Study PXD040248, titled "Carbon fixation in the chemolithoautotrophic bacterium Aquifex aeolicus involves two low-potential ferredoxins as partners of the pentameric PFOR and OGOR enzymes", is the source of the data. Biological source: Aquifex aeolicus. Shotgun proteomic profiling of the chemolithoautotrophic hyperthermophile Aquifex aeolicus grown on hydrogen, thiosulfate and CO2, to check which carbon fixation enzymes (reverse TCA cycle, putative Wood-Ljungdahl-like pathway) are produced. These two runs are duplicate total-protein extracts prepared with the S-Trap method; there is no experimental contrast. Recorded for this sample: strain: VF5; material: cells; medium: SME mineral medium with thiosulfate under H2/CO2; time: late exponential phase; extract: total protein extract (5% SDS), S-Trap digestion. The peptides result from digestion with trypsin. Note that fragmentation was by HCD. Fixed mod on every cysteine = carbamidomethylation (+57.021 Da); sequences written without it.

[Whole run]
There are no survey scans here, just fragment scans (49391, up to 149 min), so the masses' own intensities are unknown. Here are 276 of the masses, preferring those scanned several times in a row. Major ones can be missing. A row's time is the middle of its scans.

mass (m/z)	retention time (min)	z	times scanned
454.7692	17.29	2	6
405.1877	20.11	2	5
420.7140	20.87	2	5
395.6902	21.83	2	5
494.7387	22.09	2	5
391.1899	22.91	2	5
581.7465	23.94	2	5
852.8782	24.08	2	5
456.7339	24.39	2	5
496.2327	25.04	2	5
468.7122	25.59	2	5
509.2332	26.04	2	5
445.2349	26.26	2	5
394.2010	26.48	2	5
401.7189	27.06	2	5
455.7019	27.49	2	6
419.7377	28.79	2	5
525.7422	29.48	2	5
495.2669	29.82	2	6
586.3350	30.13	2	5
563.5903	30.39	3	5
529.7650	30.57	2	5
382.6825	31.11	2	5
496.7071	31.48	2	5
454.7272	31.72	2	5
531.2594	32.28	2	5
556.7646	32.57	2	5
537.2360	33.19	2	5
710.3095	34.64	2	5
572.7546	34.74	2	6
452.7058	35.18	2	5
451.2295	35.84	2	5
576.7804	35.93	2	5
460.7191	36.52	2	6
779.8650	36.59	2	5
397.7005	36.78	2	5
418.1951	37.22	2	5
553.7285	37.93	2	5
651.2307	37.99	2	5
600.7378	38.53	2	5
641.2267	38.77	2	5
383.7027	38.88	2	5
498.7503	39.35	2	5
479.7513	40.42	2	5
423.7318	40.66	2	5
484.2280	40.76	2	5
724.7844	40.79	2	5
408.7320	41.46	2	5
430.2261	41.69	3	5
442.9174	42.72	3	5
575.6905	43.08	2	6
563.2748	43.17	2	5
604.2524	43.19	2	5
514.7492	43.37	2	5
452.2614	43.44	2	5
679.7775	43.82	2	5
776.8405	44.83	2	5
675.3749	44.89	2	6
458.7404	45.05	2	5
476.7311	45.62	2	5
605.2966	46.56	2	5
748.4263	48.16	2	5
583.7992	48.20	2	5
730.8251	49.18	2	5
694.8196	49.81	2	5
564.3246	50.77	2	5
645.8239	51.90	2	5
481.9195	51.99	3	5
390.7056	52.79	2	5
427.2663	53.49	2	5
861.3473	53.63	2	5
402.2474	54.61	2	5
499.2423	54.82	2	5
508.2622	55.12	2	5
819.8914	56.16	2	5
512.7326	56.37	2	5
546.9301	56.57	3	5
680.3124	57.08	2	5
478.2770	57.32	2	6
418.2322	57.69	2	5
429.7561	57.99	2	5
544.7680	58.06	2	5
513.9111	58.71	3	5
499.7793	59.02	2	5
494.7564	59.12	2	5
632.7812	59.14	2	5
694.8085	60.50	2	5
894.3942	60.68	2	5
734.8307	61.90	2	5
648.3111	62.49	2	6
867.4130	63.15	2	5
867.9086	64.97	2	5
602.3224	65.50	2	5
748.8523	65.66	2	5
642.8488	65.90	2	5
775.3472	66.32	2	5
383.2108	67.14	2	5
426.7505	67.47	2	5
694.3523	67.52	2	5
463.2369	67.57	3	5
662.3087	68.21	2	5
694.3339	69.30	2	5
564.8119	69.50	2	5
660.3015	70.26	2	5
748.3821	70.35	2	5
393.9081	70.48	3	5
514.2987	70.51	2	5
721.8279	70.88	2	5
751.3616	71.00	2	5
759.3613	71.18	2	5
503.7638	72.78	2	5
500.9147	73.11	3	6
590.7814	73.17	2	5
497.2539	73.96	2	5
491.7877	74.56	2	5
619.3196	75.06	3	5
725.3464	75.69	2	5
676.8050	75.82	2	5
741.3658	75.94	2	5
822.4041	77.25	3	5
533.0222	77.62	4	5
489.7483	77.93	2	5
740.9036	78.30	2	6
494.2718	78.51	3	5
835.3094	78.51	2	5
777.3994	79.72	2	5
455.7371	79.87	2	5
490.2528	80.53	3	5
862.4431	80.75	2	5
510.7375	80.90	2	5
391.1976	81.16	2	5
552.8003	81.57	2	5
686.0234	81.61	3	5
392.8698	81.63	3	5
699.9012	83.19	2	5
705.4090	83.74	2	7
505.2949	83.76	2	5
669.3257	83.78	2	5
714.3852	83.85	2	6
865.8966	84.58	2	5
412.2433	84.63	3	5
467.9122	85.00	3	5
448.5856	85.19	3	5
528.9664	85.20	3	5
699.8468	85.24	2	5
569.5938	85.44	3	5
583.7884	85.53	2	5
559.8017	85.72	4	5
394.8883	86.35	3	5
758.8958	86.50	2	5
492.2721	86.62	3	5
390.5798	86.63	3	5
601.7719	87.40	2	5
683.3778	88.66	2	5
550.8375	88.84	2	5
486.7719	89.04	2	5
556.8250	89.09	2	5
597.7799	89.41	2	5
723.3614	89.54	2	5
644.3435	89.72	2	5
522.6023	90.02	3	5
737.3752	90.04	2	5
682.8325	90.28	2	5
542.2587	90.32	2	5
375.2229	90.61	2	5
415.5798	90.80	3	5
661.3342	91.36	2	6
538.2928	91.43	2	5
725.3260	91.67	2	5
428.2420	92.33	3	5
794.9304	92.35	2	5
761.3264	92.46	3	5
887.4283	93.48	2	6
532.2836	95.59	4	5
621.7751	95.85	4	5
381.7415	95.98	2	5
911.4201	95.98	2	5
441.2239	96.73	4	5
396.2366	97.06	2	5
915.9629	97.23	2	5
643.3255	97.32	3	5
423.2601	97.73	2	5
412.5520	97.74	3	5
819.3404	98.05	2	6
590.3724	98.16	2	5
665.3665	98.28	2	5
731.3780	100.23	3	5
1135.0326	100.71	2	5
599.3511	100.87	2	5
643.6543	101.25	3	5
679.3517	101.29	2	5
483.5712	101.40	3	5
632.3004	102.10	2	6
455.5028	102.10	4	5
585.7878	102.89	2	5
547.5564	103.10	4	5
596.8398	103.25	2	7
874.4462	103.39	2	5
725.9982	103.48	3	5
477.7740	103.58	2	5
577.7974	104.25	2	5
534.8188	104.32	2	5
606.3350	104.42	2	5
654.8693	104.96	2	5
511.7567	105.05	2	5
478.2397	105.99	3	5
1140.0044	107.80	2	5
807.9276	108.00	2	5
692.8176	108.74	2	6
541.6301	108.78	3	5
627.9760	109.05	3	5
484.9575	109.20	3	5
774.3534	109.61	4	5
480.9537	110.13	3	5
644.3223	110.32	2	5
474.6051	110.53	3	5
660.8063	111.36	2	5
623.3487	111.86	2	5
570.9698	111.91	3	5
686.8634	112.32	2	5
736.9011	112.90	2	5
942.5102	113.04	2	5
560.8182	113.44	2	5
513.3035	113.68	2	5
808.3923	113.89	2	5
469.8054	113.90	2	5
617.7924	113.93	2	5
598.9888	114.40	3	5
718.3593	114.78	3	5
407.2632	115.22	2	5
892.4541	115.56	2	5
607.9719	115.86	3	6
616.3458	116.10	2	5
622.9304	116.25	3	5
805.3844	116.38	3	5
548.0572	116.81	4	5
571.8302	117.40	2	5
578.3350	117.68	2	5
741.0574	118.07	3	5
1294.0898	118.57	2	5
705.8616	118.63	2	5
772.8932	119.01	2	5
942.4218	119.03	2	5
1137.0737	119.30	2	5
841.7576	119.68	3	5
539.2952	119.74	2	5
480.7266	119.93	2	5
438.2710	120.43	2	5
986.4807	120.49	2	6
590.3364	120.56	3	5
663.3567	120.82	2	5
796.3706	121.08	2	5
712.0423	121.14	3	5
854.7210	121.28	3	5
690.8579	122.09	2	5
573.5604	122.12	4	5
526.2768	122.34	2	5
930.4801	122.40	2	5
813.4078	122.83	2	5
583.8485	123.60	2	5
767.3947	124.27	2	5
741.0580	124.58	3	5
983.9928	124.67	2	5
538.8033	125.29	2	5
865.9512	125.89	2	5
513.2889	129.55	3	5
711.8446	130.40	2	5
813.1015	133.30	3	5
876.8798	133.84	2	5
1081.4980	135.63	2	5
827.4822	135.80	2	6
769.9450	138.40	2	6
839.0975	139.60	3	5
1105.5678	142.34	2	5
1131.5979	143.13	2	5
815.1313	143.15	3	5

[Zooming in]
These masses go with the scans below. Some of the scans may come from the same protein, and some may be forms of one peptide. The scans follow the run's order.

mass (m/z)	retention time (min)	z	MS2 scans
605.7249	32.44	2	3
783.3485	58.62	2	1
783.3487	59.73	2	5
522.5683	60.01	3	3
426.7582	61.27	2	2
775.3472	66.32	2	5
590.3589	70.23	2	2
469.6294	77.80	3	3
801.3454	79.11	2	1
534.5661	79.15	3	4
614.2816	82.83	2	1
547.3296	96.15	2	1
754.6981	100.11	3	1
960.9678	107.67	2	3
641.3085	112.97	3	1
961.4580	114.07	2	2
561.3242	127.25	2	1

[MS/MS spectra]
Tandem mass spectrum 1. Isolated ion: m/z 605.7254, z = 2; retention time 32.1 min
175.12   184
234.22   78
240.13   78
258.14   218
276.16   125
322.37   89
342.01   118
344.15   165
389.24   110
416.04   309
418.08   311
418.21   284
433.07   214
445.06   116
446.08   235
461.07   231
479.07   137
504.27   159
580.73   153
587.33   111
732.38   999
Peak annotations: -
ID: no reliable match

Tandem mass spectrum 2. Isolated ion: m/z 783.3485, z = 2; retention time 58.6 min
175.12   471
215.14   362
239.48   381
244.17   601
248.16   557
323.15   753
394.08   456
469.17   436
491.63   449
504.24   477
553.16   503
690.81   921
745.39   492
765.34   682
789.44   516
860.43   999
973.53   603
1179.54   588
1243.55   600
Peak annotations:
y2	248.16
y11	1243.55
y12(2+)	690.81
b3	323.15
ID: GQHGAFEESM(ox)IDTK
Posterior probability: 60%
Protein: Hydrogenase large subunit (mbhL1, O66895), if the peptide is right

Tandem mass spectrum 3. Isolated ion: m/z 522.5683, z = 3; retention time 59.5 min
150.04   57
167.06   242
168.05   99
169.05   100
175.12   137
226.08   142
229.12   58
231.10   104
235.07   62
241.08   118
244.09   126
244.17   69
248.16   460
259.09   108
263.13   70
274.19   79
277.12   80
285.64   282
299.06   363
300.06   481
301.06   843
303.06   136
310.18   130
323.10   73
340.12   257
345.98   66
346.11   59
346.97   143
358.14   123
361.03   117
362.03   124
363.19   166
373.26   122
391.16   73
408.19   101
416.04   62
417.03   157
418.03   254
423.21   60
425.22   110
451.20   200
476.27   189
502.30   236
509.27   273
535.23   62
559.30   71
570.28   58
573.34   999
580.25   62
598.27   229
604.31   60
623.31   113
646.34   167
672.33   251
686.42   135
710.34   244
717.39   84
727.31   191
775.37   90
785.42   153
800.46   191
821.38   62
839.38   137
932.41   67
Peak annotations:
y2	248.16
y3	363.19
y4	476.27
y5	623.31
y6	710.34
y7	839.38
b5	451.20
b6	598.27
b7	727.31
y6-CH4SO	646.34
y7-H2O	821.38
a5	423.21
a6	570.28
ID: GQHGAFEESM(ox)IDTK
Posterior probability: 99%
Protein: Hydrogenase large subunit (mbhL1, O66895)

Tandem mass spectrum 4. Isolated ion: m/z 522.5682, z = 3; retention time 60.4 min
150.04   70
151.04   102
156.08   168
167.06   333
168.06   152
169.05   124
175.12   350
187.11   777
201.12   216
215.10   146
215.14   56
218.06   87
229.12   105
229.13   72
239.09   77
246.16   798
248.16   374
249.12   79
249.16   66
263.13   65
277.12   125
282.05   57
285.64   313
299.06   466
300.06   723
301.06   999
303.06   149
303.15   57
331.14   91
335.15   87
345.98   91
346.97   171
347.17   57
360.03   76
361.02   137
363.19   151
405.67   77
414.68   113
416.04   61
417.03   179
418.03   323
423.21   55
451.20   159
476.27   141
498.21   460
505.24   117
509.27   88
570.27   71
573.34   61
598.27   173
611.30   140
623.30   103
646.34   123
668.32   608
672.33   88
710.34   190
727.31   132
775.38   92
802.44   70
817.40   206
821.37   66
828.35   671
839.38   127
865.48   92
The same precursor as scan 3. Recurring here: that scan's b6, b7, y2, y3, y4, y5, y6 and y7.
Peak annotations:
y2	248.16
y3	363.19
y4	476.27
y5	623.30
y6	710.34
y7	839.38
b5	451.20
b6	598.27
b7	727.31
y6-CH4SO	646.34
y7-CH4SO	775.38
y7-H2O	821.37
a5	423.21
ID: GQHGAFEESM(ox)IDTK
Posterior probability: 90%
Protein: Hydrogenase large subunit (mbhL1, O66895)

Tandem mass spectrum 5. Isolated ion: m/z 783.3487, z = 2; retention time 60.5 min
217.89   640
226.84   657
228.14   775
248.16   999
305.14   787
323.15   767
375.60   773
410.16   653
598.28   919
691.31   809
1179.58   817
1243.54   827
Peak annotations:
y2	248.16
y11	1243.54
b3	323.15
b6	598.28
b3-H2O	305.14
ID: GQHGAFEESM(ox)IDTK
Posterior probability: 60%
Protein: Hydrogenase large subunit (mbhL1, O66895), if the peptide is right

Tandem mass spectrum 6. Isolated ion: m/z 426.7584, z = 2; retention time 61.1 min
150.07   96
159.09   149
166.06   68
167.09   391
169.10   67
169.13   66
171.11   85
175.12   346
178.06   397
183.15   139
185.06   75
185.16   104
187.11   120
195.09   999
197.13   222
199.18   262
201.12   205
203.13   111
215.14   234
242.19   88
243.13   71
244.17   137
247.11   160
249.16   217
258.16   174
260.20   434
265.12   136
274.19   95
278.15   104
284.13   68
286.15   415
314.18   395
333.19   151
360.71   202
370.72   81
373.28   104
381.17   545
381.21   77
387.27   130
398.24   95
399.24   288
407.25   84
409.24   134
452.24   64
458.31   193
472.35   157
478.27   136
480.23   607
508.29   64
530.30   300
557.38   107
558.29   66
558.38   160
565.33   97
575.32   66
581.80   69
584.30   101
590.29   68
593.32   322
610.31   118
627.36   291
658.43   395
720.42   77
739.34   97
Peak annotations:
y2	260.20
y3	373.28
y4	472.35
y5	658.43
y6(2+)	398.24
b2	195.09
b3	381.17
b4	480.23
b5	593.32
y2-H2O	242.19
a2	167.09
int WVI	399.24
imm W	159.09
ID: GHWVIIK
Posterior probability: 98%
Protein: Hydrogenase large subunit (mbhL1, O66895)

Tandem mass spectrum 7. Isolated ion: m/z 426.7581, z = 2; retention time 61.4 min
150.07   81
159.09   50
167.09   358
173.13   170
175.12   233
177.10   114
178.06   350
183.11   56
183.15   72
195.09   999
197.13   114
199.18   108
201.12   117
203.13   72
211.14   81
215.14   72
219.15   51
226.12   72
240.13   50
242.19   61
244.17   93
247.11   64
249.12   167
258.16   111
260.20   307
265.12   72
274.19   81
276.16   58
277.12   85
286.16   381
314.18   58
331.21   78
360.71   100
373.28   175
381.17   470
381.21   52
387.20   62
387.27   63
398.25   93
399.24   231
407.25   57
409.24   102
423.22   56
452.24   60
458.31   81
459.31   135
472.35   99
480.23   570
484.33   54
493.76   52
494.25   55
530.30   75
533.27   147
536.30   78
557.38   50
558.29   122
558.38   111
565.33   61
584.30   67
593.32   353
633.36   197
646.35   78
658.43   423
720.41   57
The same precursor as scan 6 and at about the same time. The peaks in common include that scan's b3, b4, b5, y2, y3, y4, y5 and y6(2+).
Peak annotations:
y2	260.20
y3	373.28
y4	472.35
y5	658.43
y6(2+)	398.25
b2	195.09
b3	381.17
b4	480.23
b5	593.32
y2-H2O	242.19
a2	167.09
a4	452.24
a5	565.33
int WV-CO	258.16
int WV	286.16
int WVI	399.24
int HWVI	536.30
imm W	159.09
ID: GHWVIIK
Posterior probability: 98%
Protein: Hydrogenase large subunit (mbhL1, O66895)

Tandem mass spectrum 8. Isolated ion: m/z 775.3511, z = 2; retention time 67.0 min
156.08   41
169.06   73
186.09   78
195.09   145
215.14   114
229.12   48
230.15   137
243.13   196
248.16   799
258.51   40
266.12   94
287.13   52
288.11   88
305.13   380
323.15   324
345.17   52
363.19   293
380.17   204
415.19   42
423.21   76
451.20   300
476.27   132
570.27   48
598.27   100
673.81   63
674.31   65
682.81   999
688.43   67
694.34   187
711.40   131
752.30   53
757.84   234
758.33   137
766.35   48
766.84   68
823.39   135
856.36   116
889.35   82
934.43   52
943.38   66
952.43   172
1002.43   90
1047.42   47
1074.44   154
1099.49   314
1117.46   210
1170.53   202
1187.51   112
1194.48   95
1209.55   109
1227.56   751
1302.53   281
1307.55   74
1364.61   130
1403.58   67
Relative to scan 4, the neutral mass is about 16.00 Da lighter. The peaks in common include that scan's b5, b6, y2, y3 and y4. Moved by the same mass: that scan's y6 to 694.34, y7 to 823.39.
Peak annotations:
y2	248.16
y3	363.19
y4	476.27
y6	694.34
y7	823.39
y8	952.43
y9	1099.49
y10	1170.53
y11	1227.56
y12	1364.61
y12(2+)	682.81
b2	186.09
b3	323.15
b4	380.17
b5	451.20
b6	598.27
b8	856.36
b9	943.38
b10	1074.44
b11	1187.51
b12	1302.53
b13	1403.58
y2-H2O	230.15
y3-H2O	345.17
y8-H2O	934.43
y11-H2O	1209.55
y12-H2O(2+)	673.81
y12-NH3(2+)	674.31
b2-NH3	169.06
b3-H2O	305.13
a5	423.21
a6	570.27
prec-H2O(2+)	766.35
prec-NH3(2+)	766.84
int HG	195.09
int ID	229.12
int QH	266.12
ID: GQHGAFEESMIDTK
Posterior probability: 99%
Protein: Hydrogenase large subunit (mbhL1, O66895)

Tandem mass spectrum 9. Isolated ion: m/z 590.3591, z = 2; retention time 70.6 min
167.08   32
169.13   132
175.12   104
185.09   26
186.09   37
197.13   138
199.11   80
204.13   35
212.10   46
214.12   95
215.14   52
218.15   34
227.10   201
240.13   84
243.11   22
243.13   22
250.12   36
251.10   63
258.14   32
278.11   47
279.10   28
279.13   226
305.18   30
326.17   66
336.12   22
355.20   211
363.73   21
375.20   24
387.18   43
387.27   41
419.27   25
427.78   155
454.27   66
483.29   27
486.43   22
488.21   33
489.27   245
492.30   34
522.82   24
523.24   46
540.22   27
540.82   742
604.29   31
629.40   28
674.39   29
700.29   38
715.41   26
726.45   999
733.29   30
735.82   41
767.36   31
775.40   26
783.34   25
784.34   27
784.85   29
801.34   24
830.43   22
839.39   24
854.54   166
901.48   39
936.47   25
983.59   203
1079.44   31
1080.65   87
Peak annotations:
y1	175.12
y3	387.27
y5	629.40
y6	726.45
y6(2+)	363.73
y7	854.54
y7(2+)	427.78
y8	983.59
y8(2+)	492.30
y9	1080.65
y9(2+)	540.82
b2	197.13
b3	326.17
b4	454.27
y8-H2O(2+)	483.29
a2	169.13
int PE-CO	199.11
int LE-CO	215.14
int PE	227.10
int EK-H2O	240.13
int LE	243.13
int EK	258.14
int PEK	355.20
ID: VPEKPLEVLR
Posterior probability: 99%
Protein: Hydrogenase large subunit (mbhL1, O66895)

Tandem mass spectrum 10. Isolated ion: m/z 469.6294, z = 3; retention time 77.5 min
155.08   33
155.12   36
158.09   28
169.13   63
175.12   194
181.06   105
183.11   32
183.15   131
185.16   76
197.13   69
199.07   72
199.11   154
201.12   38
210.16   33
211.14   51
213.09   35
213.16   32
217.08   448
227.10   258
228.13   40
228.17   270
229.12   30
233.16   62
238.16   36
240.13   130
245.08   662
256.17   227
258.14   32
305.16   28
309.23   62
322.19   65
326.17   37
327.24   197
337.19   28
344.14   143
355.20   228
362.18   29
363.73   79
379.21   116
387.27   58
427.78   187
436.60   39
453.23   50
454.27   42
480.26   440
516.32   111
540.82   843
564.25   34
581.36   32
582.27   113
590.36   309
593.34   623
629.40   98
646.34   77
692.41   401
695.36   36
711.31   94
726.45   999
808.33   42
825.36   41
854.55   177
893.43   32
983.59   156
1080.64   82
Compared with scan 9, the neutral mass is about 227.16 Da heavier. Recurring here: that scan's y5, y6, y6(2+), y7, y7(2+), y8, y9 and y9(2+).
Peak annotations:
y1	175.12
y3	387.27
y4	516.32
y5	629.40
y6	726.45
y6(2+)	363.73
y7	854.55
y7(2+)	427.78
y8	983.59
y9	1080.64
y9(2+)	540.82
y10(2+)	590.36
b2	228.17
b3	327.24
y1-NH3	158.09
y10-H2O(2+)	581.36
b2-H2O	210.16
b2-NH3	211.14
b3-H2O	309.23
b3-H2O(2+)	155.12
int VP-CO	169.13
int VL-CO	185.16
int VP	197.13
int PE-CO	199.11
int EV-CO	201.12
int VL	213.16
int PE	227.10
int EV	229.12
int EK-H2O	240.13
int EK	258.14
int VPE	326.17
int PEK-H2O	337.19
int PEK	355.20
int KVPE	454.27
ID: VKVPEKPLEVLR
Posterior probability: 99%
Protein: Hydrogenase large subunit (mbhL1, O66895)

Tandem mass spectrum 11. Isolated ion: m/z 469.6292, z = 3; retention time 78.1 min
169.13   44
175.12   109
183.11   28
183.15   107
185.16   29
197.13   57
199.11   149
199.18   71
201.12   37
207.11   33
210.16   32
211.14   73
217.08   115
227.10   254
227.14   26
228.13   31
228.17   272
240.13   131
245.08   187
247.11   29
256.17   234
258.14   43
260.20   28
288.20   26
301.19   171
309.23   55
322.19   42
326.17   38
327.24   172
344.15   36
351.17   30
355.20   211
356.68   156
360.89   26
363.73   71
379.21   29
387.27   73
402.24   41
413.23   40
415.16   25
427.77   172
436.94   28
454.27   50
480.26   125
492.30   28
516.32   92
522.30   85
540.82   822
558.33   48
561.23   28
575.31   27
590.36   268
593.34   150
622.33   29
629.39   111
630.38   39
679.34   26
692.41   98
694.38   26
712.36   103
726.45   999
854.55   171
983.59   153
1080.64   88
The same precursor as scan 10. Shared peaks include that scan's y6, y6(2+), y7, y7(2+), y8, y9, y9(2+) and y10(2+).
Peak annotations:
y1	175.12
y2	288.20
y3	387.27
y4	516.32
y6	726.45
y6(2+)	363.73
y7	854.55
y7(2+)	427.77
y8	983.59
y8(2+)	492.30
y9	1080.64
y9(2+)	540.82
y9(3+)	360.89
y10(2+)	590.36
b2	228.17
b3	327.24
b2-H2O	210.16
b2-NH3	211.14
b3-H2O	309.23
int VP-CO	169.13
int VP	197.13
int PE-CO	199.11
int PE	227.10
int EK-H2O	240.13
int EK	258.14
int VPE	326.17
int PEK	355.20
int KVPE	454.27
ID: VKVPEKPLEVLR
Posterior probability: 99%
Protein: Hydrogenase large subunit (mbhL1, O66895)

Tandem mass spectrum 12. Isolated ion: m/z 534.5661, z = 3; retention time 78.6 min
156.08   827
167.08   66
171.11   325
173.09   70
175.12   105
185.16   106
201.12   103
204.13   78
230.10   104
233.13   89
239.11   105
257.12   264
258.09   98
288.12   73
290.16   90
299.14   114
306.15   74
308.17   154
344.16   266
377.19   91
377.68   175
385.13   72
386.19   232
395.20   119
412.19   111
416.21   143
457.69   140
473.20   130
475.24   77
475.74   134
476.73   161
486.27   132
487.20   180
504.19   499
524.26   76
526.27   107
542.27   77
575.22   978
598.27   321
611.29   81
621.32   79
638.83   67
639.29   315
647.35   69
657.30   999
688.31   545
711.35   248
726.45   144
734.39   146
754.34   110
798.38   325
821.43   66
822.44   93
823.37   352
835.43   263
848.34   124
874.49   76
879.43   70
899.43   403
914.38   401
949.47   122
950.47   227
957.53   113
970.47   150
Peak annotations:
y1	156.08
y2	257.12
y3	344.16
y4	504.19
y5	575.22
y5(2+)	288.12
y6	688.31
y7	848.34
y8(2+)	473.20
b2	171.11
b3	308.17
b4	395.20
b5	542.27
b6	657.30
b7	754.34
b7(2+)	377.68
b8	914.38
b8(2+)	457.69
y2-H2O	239.11
b3-H2O	290.16
b4-H2O	377.19
b5-H2O	524.26
b6-H2O	639.29
int PC-CO	230.10
int PC	258.09
ID: GIHSFDPCLACSTH
Posterior probability: 99%
Protein: Hydrogenase large subunit (mbhL1, O66895)

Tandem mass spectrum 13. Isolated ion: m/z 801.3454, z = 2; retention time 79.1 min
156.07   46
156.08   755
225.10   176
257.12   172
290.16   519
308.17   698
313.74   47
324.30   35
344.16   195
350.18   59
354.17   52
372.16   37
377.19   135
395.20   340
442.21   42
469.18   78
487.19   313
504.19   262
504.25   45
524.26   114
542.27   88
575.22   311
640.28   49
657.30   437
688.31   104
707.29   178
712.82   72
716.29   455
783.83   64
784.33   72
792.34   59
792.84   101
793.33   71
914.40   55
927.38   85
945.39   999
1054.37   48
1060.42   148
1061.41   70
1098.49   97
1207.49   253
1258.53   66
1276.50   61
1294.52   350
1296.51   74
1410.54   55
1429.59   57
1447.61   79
The same neutral mass as scan 12, in a different charge state and at about the same time. Recurring here: scan 12's b5, b6, y1, y2, y3, y4, y5 and y6.
Peak annotations:
y1	156.08
y2	257.12
y3	344.16
y4	504.19
y5	575.22
y6	688.31
y8	945.39
y9	1060.42
y10	1207.49
y11	1294.52
y12(2+)	716.29
b3	308.17
b4	395.20
b5	542.27
b6	657.30
b11	1258.53
y8-H2O	927.38
y11-H2O	1276.50
y12-H2O(2+)	707.29
b3-H2O	290.16
b4-H2O	377.19
b5-H2O	524.26
prec-H2O(2+)	792.34
int HS	225.10
int HSF	372.16
int PCLA	442.21
int HSFD	487.19
prec-H2O(2+) iso1	792.84
ID: GIHSFDPCLACSTH
Posterior probability: 99%
Protein: Hydrogenase large subunit (mbhL1, O66895)

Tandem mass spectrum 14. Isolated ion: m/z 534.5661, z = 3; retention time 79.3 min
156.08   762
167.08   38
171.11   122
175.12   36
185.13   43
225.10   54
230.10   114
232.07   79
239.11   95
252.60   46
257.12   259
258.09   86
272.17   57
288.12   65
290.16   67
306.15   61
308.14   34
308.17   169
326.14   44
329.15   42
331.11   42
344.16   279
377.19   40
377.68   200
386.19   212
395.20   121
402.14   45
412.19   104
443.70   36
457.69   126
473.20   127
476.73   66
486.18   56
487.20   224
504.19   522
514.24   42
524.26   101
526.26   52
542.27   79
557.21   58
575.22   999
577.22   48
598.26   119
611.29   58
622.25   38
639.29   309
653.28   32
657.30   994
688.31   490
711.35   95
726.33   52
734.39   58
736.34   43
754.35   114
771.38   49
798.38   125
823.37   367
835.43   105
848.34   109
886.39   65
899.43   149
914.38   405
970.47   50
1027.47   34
The same precursor as scan 12. Shared peaks include scan 12's y2, y3, y4, y5, y5(2+), y6, y7 and y8(2+).
Peak annotations:
y1	156.08
y2	257.12
y3	344.16
y4	504.19
y4(2+)	252.60
y5	575.22
y5(2+)	288.12
y6	688.31
y7	848.34
y8(2+)	473.20
b2	171.11
b3	308.17
b4	395.20
b5	542.27
b6	657.30
b6(2+)	329.15
b7	754.35
b7(2+)	377.68
b8	914.38
b8(2+)	457.69
b9	1027.47
b9(2+)	514.24
y2-H2O	239.11
y3-H2O	326.14
y4-H2O	486.18
y5-H2O	557.21
b3-H2O	290.16
b4-H2O	377.19
b5-H2O	524.26
b6-H2O	639.29
b7-H2O	736.34
a8	886.39
int LA	185.13
int HS	225.10
int PC-CO	230.10
int AC	232.07
int PC	258.09
int HSFD	487.20
ID: GIHSFDPCLACSTH
Posterior probability: 99%
Protein: Hydrogenase large subunit (mbhL1, O66895)

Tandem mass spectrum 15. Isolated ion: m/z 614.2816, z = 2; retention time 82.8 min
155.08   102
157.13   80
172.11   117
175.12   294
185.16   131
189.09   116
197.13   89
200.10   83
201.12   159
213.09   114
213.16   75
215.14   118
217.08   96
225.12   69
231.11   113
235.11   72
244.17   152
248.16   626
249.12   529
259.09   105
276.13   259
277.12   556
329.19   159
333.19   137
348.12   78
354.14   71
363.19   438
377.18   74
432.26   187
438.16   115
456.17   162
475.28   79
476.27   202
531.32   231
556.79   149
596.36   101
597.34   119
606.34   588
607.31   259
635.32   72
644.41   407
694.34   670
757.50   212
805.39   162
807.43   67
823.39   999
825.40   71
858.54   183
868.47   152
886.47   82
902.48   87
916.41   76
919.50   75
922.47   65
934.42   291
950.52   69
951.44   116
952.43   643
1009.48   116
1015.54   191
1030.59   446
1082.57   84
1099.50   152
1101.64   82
Compared with scan 8, this peptide measures about 322.14 Da lighter. The peaks in common include scan 8's y2, y3, y4, y6, y7, y8 and y9. Shifted by that mass: that scan's b6 to 276.13 (b3 here).
Peak annotations:
y2	248.16
y3	363.19
y4	476.27
y5	607.31
y6	694.34
y7	823.39
y8	952.43
y9	1099.50
b3	276.13
y8-H2O	934.42
int ESM	348.12
ID: GAFEESMIDTK
Posterior probability: 99%
Protein: Hydrogenase large subunit (mbhL1, O66895)

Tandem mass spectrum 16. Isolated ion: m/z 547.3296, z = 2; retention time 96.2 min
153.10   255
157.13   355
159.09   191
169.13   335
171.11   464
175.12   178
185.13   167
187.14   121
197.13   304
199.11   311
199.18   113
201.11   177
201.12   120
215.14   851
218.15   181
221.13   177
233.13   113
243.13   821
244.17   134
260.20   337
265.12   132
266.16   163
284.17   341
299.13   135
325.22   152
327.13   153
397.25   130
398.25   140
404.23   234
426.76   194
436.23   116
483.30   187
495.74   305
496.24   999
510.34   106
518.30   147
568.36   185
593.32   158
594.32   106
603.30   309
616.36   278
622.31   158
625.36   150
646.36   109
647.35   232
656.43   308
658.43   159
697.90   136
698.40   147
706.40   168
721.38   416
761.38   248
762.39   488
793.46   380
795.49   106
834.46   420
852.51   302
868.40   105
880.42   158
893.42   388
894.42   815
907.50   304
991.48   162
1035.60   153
Relative to scan 6, this peptide measures about 241.14 Da heavier. The peaks in common include scan 6's y2, y5 and y6(2+). Moved by the same mass: that scan's b2 to 436.23 (b5 here), b3 to 622.31 (b6 here), b4 to 721.38 (b7 here), b5 to 834.46 (b8 here).
Peak annotations:
y2	260.20
y5	658.43
y6	795.49
y6(2+)	398.25
y7	852.51
y7(2+)	426.76
y8(2+)	483.30
b5	436.23
b6	622.31
b7	721.38
b8	834.46
a6	594.32
imm W	159.09
ID: GALGHWVIIK
Posterior probability: 99%
Protein: Hydrogenase large subunit (mbhL1, O66895)
Probably co-isolated: IEYPVKNPADLLHK (3+, m/z 546.31): b2 243.13, y2 284.17, y4 510.34, y5 625.36, y7 793.46, y8 907.50, y9 1035.60

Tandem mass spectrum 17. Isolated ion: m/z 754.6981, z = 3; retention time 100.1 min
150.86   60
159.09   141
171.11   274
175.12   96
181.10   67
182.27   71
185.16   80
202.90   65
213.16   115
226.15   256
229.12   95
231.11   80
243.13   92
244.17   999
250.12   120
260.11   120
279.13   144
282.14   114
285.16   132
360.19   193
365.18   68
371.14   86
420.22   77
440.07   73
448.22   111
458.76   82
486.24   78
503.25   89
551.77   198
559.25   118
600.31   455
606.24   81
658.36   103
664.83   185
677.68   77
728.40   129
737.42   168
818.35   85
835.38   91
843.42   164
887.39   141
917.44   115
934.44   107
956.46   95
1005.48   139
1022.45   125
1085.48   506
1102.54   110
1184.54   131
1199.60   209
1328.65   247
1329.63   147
Peak annotations:
y2	244.17
y7	728.40
y8	843.42
y12	1328.65
y12(2+)	664.83
b2	171.11
b3	285.16
b4	448.22
b7	835.38
b8	934.44
y2-H2O	226.15
b5-NH3	559.25
b7-NH3	818.35
a4	420.22
int PTTW	486.24
imm W	159.09
ID: VANYQCVVPTTWN(deam)GSPKDPK
Posterior probability: 80%
Protein: Hydrogenase large subunit (mbhL1, O66895), if the peptide is right

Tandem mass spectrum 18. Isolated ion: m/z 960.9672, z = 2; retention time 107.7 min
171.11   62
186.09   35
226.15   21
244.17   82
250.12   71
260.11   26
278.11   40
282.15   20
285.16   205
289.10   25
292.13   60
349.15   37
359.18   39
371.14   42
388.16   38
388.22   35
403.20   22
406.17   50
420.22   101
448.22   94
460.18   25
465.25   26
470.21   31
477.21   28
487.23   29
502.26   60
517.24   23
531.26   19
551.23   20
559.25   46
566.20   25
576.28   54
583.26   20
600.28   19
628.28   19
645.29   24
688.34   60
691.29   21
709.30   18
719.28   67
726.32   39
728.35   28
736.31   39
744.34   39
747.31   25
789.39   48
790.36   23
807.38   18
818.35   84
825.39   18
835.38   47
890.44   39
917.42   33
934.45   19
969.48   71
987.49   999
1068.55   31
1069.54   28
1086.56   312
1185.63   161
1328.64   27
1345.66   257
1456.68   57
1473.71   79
Peak annotations:
y2	244.17
y4	388.22
y5	502.26
y6	688.34
y7	789.39
y8	890.44
y9	987.49
y10	1086.56
y11	1185.63
y12	1345.66
y13	1473.71
b2	171.11
b3	285.16
b4	448.22
b5	576.28
b6	736.31
b7	835.38
b8	934.45
y2-H2O	226.15
y9-H2O	969.48
y10-H2O	1068.55
y10-NH3	1069.54
y12-NH3	1328.64
y13-NH3	1456.68
y13-H2O(2+)	728.35
b5-NH3	559.25
b6-NH3	719.28
b7-NH3	818.35
b8-NH3	917.42
a4	420.22
a7	807.38
int AN	186.09
int NY-CO	250.12
int CV	260.11
int NY	278.11
int QC	289.10
int YQ	292.13
int ANY	349.15
int CVV	359.18
int QCV	388.16
int NYQ	406.17
int ANYQ	477.21
int QCVV	487.23
int YQCV	551.23
int NYQC	566.20
int PTTWN	600.28
ID: VANYQCVVPTTWNGSPK
Posterior probability: 99%
Protein: Hydrogenase large subunit (mbhL1, O66895)

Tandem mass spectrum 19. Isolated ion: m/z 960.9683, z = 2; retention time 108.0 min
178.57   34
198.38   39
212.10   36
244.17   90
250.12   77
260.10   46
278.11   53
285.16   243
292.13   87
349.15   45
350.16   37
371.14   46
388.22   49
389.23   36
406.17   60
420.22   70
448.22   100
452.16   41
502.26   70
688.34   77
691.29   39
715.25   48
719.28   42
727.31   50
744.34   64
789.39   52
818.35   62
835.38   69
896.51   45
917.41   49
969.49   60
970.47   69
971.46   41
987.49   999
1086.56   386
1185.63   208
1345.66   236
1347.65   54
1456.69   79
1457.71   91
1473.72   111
The same precursor as scan 18 and at about the same time. Shared peaks include that scan's y5, y6, y7, y9, y10, y11, y12 and y13.
Peak annotations:
y2	244.17
y4	388.22
y5	502.26
y6	688.34
y7	789.39
y9	987.49
y10	1086.56
y11	1185.63
y12	1345.66
y13	1473.72
b3	285.16
b4	448.22
b7	835.38
y9-H2O	969.49
y9-NH3	970.47
y13-NH3	1456.69
b6-NH3	719.28
b7-NH3	818.35
b8-NH3	917.41
a4	420.22
int NY-CO	250.12
int CV	260.10
int NY	278.11
int YQ	292.13
int ANY	349.15
int NYQ	406.17
int YQC	452.16
y13-NH3 iso1	1457.71
ID: VANYQCVVPTTWNGSPK
Posterior probability: 99%
Protein: Hydrogenase large subunit (mbhL1, O66895)

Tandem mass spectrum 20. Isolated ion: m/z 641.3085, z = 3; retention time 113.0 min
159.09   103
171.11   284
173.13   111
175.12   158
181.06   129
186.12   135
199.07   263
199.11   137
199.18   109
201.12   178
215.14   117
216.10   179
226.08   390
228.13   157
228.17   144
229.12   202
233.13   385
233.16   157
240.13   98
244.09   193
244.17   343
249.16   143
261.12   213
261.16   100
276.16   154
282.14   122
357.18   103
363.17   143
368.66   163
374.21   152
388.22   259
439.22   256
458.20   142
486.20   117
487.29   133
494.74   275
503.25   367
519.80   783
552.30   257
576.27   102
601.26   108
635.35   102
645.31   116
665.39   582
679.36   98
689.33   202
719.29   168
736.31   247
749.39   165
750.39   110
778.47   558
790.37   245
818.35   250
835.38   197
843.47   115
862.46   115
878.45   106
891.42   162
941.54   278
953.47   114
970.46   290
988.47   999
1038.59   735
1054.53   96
Compared with scan 19, this peptide measures about 0.98 Da heavier. Shared peaks include scan 19's b7, y2 and y4. Moved by the same mass: that scan's y5 to 503.25, y6 to 689.33, y7 to 790.37, y9 to 988.47.
Peak annotations:
y2	244.17
y4	388.22
y5	503.25
y6	689.33
y7	790.37
y8	891.42
y9	988.47
y9(2+)	494.74
b2	171.11
b5	576.27
b6	736.31
b7	835.38
y9-H2O	970.46
b6-NH3	719.29
b7-NH3	818.35
int PTTWN(deam)	601.26
imm W	159.09
ID: VANYQCVVPTTWN(deam)GSPK
Posterior probability: 99%
Protein: Hydrogenase large subunit (mbhL1, O66895)

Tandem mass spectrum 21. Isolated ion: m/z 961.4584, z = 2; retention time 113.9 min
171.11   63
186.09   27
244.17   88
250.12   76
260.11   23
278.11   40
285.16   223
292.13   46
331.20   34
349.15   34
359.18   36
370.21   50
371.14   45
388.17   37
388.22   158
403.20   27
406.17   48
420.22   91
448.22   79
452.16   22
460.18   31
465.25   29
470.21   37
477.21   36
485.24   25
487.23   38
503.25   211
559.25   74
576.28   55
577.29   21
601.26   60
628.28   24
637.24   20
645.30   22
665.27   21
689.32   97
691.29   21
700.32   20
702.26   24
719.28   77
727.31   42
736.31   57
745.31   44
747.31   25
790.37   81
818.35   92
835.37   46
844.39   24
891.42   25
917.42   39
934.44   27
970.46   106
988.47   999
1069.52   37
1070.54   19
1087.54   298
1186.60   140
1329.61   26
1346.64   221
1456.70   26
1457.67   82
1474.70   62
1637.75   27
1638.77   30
Same neutral mass as scan 20, in a different charge state. Shared peaks include that scan's b7, y2, y4, y5, y6, y7, y8 and y9.
Peak annotations:
y2	244.17
y3	331.20
y4	388.22
y5	503.25
y6	689.32
y7	790.37
y8	891.42
y9	988.47
y10	1087.54
y11	1186.60
y12	1346.64
y13	1474.70
y14	1637.75
b2	171.11
b3	285.16
b4	448.22
b5	576.28
b6	736.31
b7	835.37
b8	934.44
y4-H2O	370.21
y5-H2O	485.24
y9-H2O	970.46
y10-H2O	1069.52
y12-NH3	1329.61
y13-H2O	1456.70
y13-NH3	1457.67
b5-NH3	559.25
b6-NH3	719.28
b7-NH3	818.35
b8-NH3	917.42
a4	420.22
int AN	186.09
int NY-CO	250.12
int CV	260.11
int NY	278.11
int YQ	292.13
int ANY	349.15
int CVV	359.18
int QCV	388.17
int NYQ	406.17
int YQC	452.16
int TWN(deam)G	460.18
int ANYQ	477.21
int QCVV	487.23
int PTTWN(deam)	601.26
ID: VANYQCVVPTTWN(deam)GSPK
Posterior probability: 99%
Protein: Hydrogenase large subunit (mbhL1, O66895)

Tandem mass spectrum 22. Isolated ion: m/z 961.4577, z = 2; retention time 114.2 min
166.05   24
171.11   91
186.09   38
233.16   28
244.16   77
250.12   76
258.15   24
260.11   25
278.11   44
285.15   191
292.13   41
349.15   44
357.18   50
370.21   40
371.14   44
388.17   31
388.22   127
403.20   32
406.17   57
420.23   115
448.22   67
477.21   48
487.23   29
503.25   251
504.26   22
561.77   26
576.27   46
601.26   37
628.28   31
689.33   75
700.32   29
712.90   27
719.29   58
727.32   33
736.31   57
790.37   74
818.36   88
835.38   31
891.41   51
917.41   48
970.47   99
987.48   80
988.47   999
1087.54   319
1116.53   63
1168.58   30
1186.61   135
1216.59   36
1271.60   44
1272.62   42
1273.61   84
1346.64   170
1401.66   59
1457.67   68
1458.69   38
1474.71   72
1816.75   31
The same precursor as scan 21 and at about the same time. Recurring here: that scan's y6, y7, y8, y9, y10, y11, y12 and y13.
Peak annotations:
y2	244.16
y4	388.22
y5	503.25
y6	689.33
y7	790.37
y8	891.41
y9	988.47
y10	1087.54
y11	1186.61
y12	1346.64
y13	1474.71
b2	171.11
b3	285.15
b4	448.22
b5	576.27
b6	736.31
b7	835.38
y4-H2O	370.21
y9-H2O	970.47
y11-H2O	1168.58
y13-NH3	1457.67
b6-NH3	719.29
b7-NH3	818.36
b8-NH3	917.41
b11-NH3	1216.59
b12-H2O	1401.66
a4	420.23
int AN	186.09
int NY-CO	250.12
int CV	260.11
int NY	278.11
int YQ	292.13
int ANY	349.15
int NYQ	406.17
int ANYQ	477.21
int QCVV	487.23
int PTTWN(deam)	601.26
ID: VANYQCVVPTTWN(deam)GSPK
Posterior probability: 99%
Protein: Hydrogenase large subunit (mbhL1, O66895)

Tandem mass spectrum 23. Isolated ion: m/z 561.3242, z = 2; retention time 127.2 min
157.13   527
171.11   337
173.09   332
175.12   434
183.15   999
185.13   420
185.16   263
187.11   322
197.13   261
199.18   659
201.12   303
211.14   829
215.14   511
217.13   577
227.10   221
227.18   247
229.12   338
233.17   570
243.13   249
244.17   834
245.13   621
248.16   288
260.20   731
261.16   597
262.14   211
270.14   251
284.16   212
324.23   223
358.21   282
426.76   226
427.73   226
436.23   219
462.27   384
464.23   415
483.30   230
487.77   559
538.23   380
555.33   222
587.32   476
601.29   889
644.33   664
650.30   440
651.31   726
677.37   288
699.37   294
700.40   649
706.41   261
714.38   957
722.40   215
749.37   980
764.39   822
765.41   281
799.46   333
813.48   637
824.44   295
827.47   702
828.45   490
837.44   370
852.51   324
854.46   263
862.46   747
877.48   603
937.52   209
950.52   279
Compared with scan 16, this peptide measures about 27.99 Da heavier. Recurring here: scan 16's y2, y7, y7(2+) and y8(2+). Shifted by that mass: scan 16's b5 to 464.23, b6 to 650.30, b7 to 749.37, b8 to 862.46.
Peak annotations:
y2	260.20
y7	852.51
y7(2+)	426.76
y8(2+)	483.30
b3	270.14
b5	464.23
b6	650.30
b7	749.37
b8	862.46
a5	436.23
ID: (fo)-GALGHWVIIK
Posterior probability: 50%
Protein: Hydrogenase large subunit (mbhL1, O66895), if the peptide is right

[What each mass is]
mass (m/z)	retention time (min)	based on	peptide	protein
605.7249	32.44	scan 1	unknown	-
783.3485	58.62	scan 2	GQHGAFEESM(ox)IDTK (uncertain)	mbhL1, if the peptide is right
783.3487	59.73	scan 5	GQHGAFEESM(ox)IDTK (uncertain)	mbhL1, if the peptide is right
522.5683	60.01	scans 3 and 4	GQHGAFEESM(ox)IDTK	mbhL1
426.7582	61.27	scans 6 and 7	GHWVIIK	mbhL1
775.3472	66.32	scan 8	GQHGAFEESMIDTK	mbhL1
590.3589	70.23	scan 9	VPEKPLEVLR	mbhL1
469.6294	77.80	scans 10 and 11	VKVPEKPLEVLR	mbhL1
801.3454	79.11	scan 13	GIHSFDPCLACSTH	mbhL1
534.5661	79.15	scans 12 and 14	GIHSFDPCLACSTH	mbhL1
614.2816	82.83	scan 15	GAFEESMIDTK	mbhL1
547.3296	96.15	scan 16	GALGHWVIIK	mbhL1
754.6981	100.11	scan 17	VANYQCVVPTTWN(deam)GSPKDPK (uncertain)	mbhL1, if the peptide is right
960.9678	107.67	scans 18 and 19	VANYQCVVPTTWNGSPK	mbhL1
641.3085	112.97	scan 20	VANYQCVVPTTWN(deam)GSPK	mbhL1
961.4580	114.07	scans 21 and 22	VANYQCVVPTTWN(deam)GSPK	mbhL1
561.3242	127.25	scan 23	(fo)-GALGHWVIIK (uncertain)	mbhL1, if the peptide is right

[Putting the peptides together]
- Scans 3, 4, 6, 7, 8, 9, 10, 11, 12, 13, 14, 15, 16, 18, 19, 20, 21 and 22: 8 peptides of Hydrogenase large subunit (mbhL1, O66895). These scans cover residues 541-550, 554-570 and 574-613 of its 633 residues. Scans 2, 5, 17 and 23 may belong here too.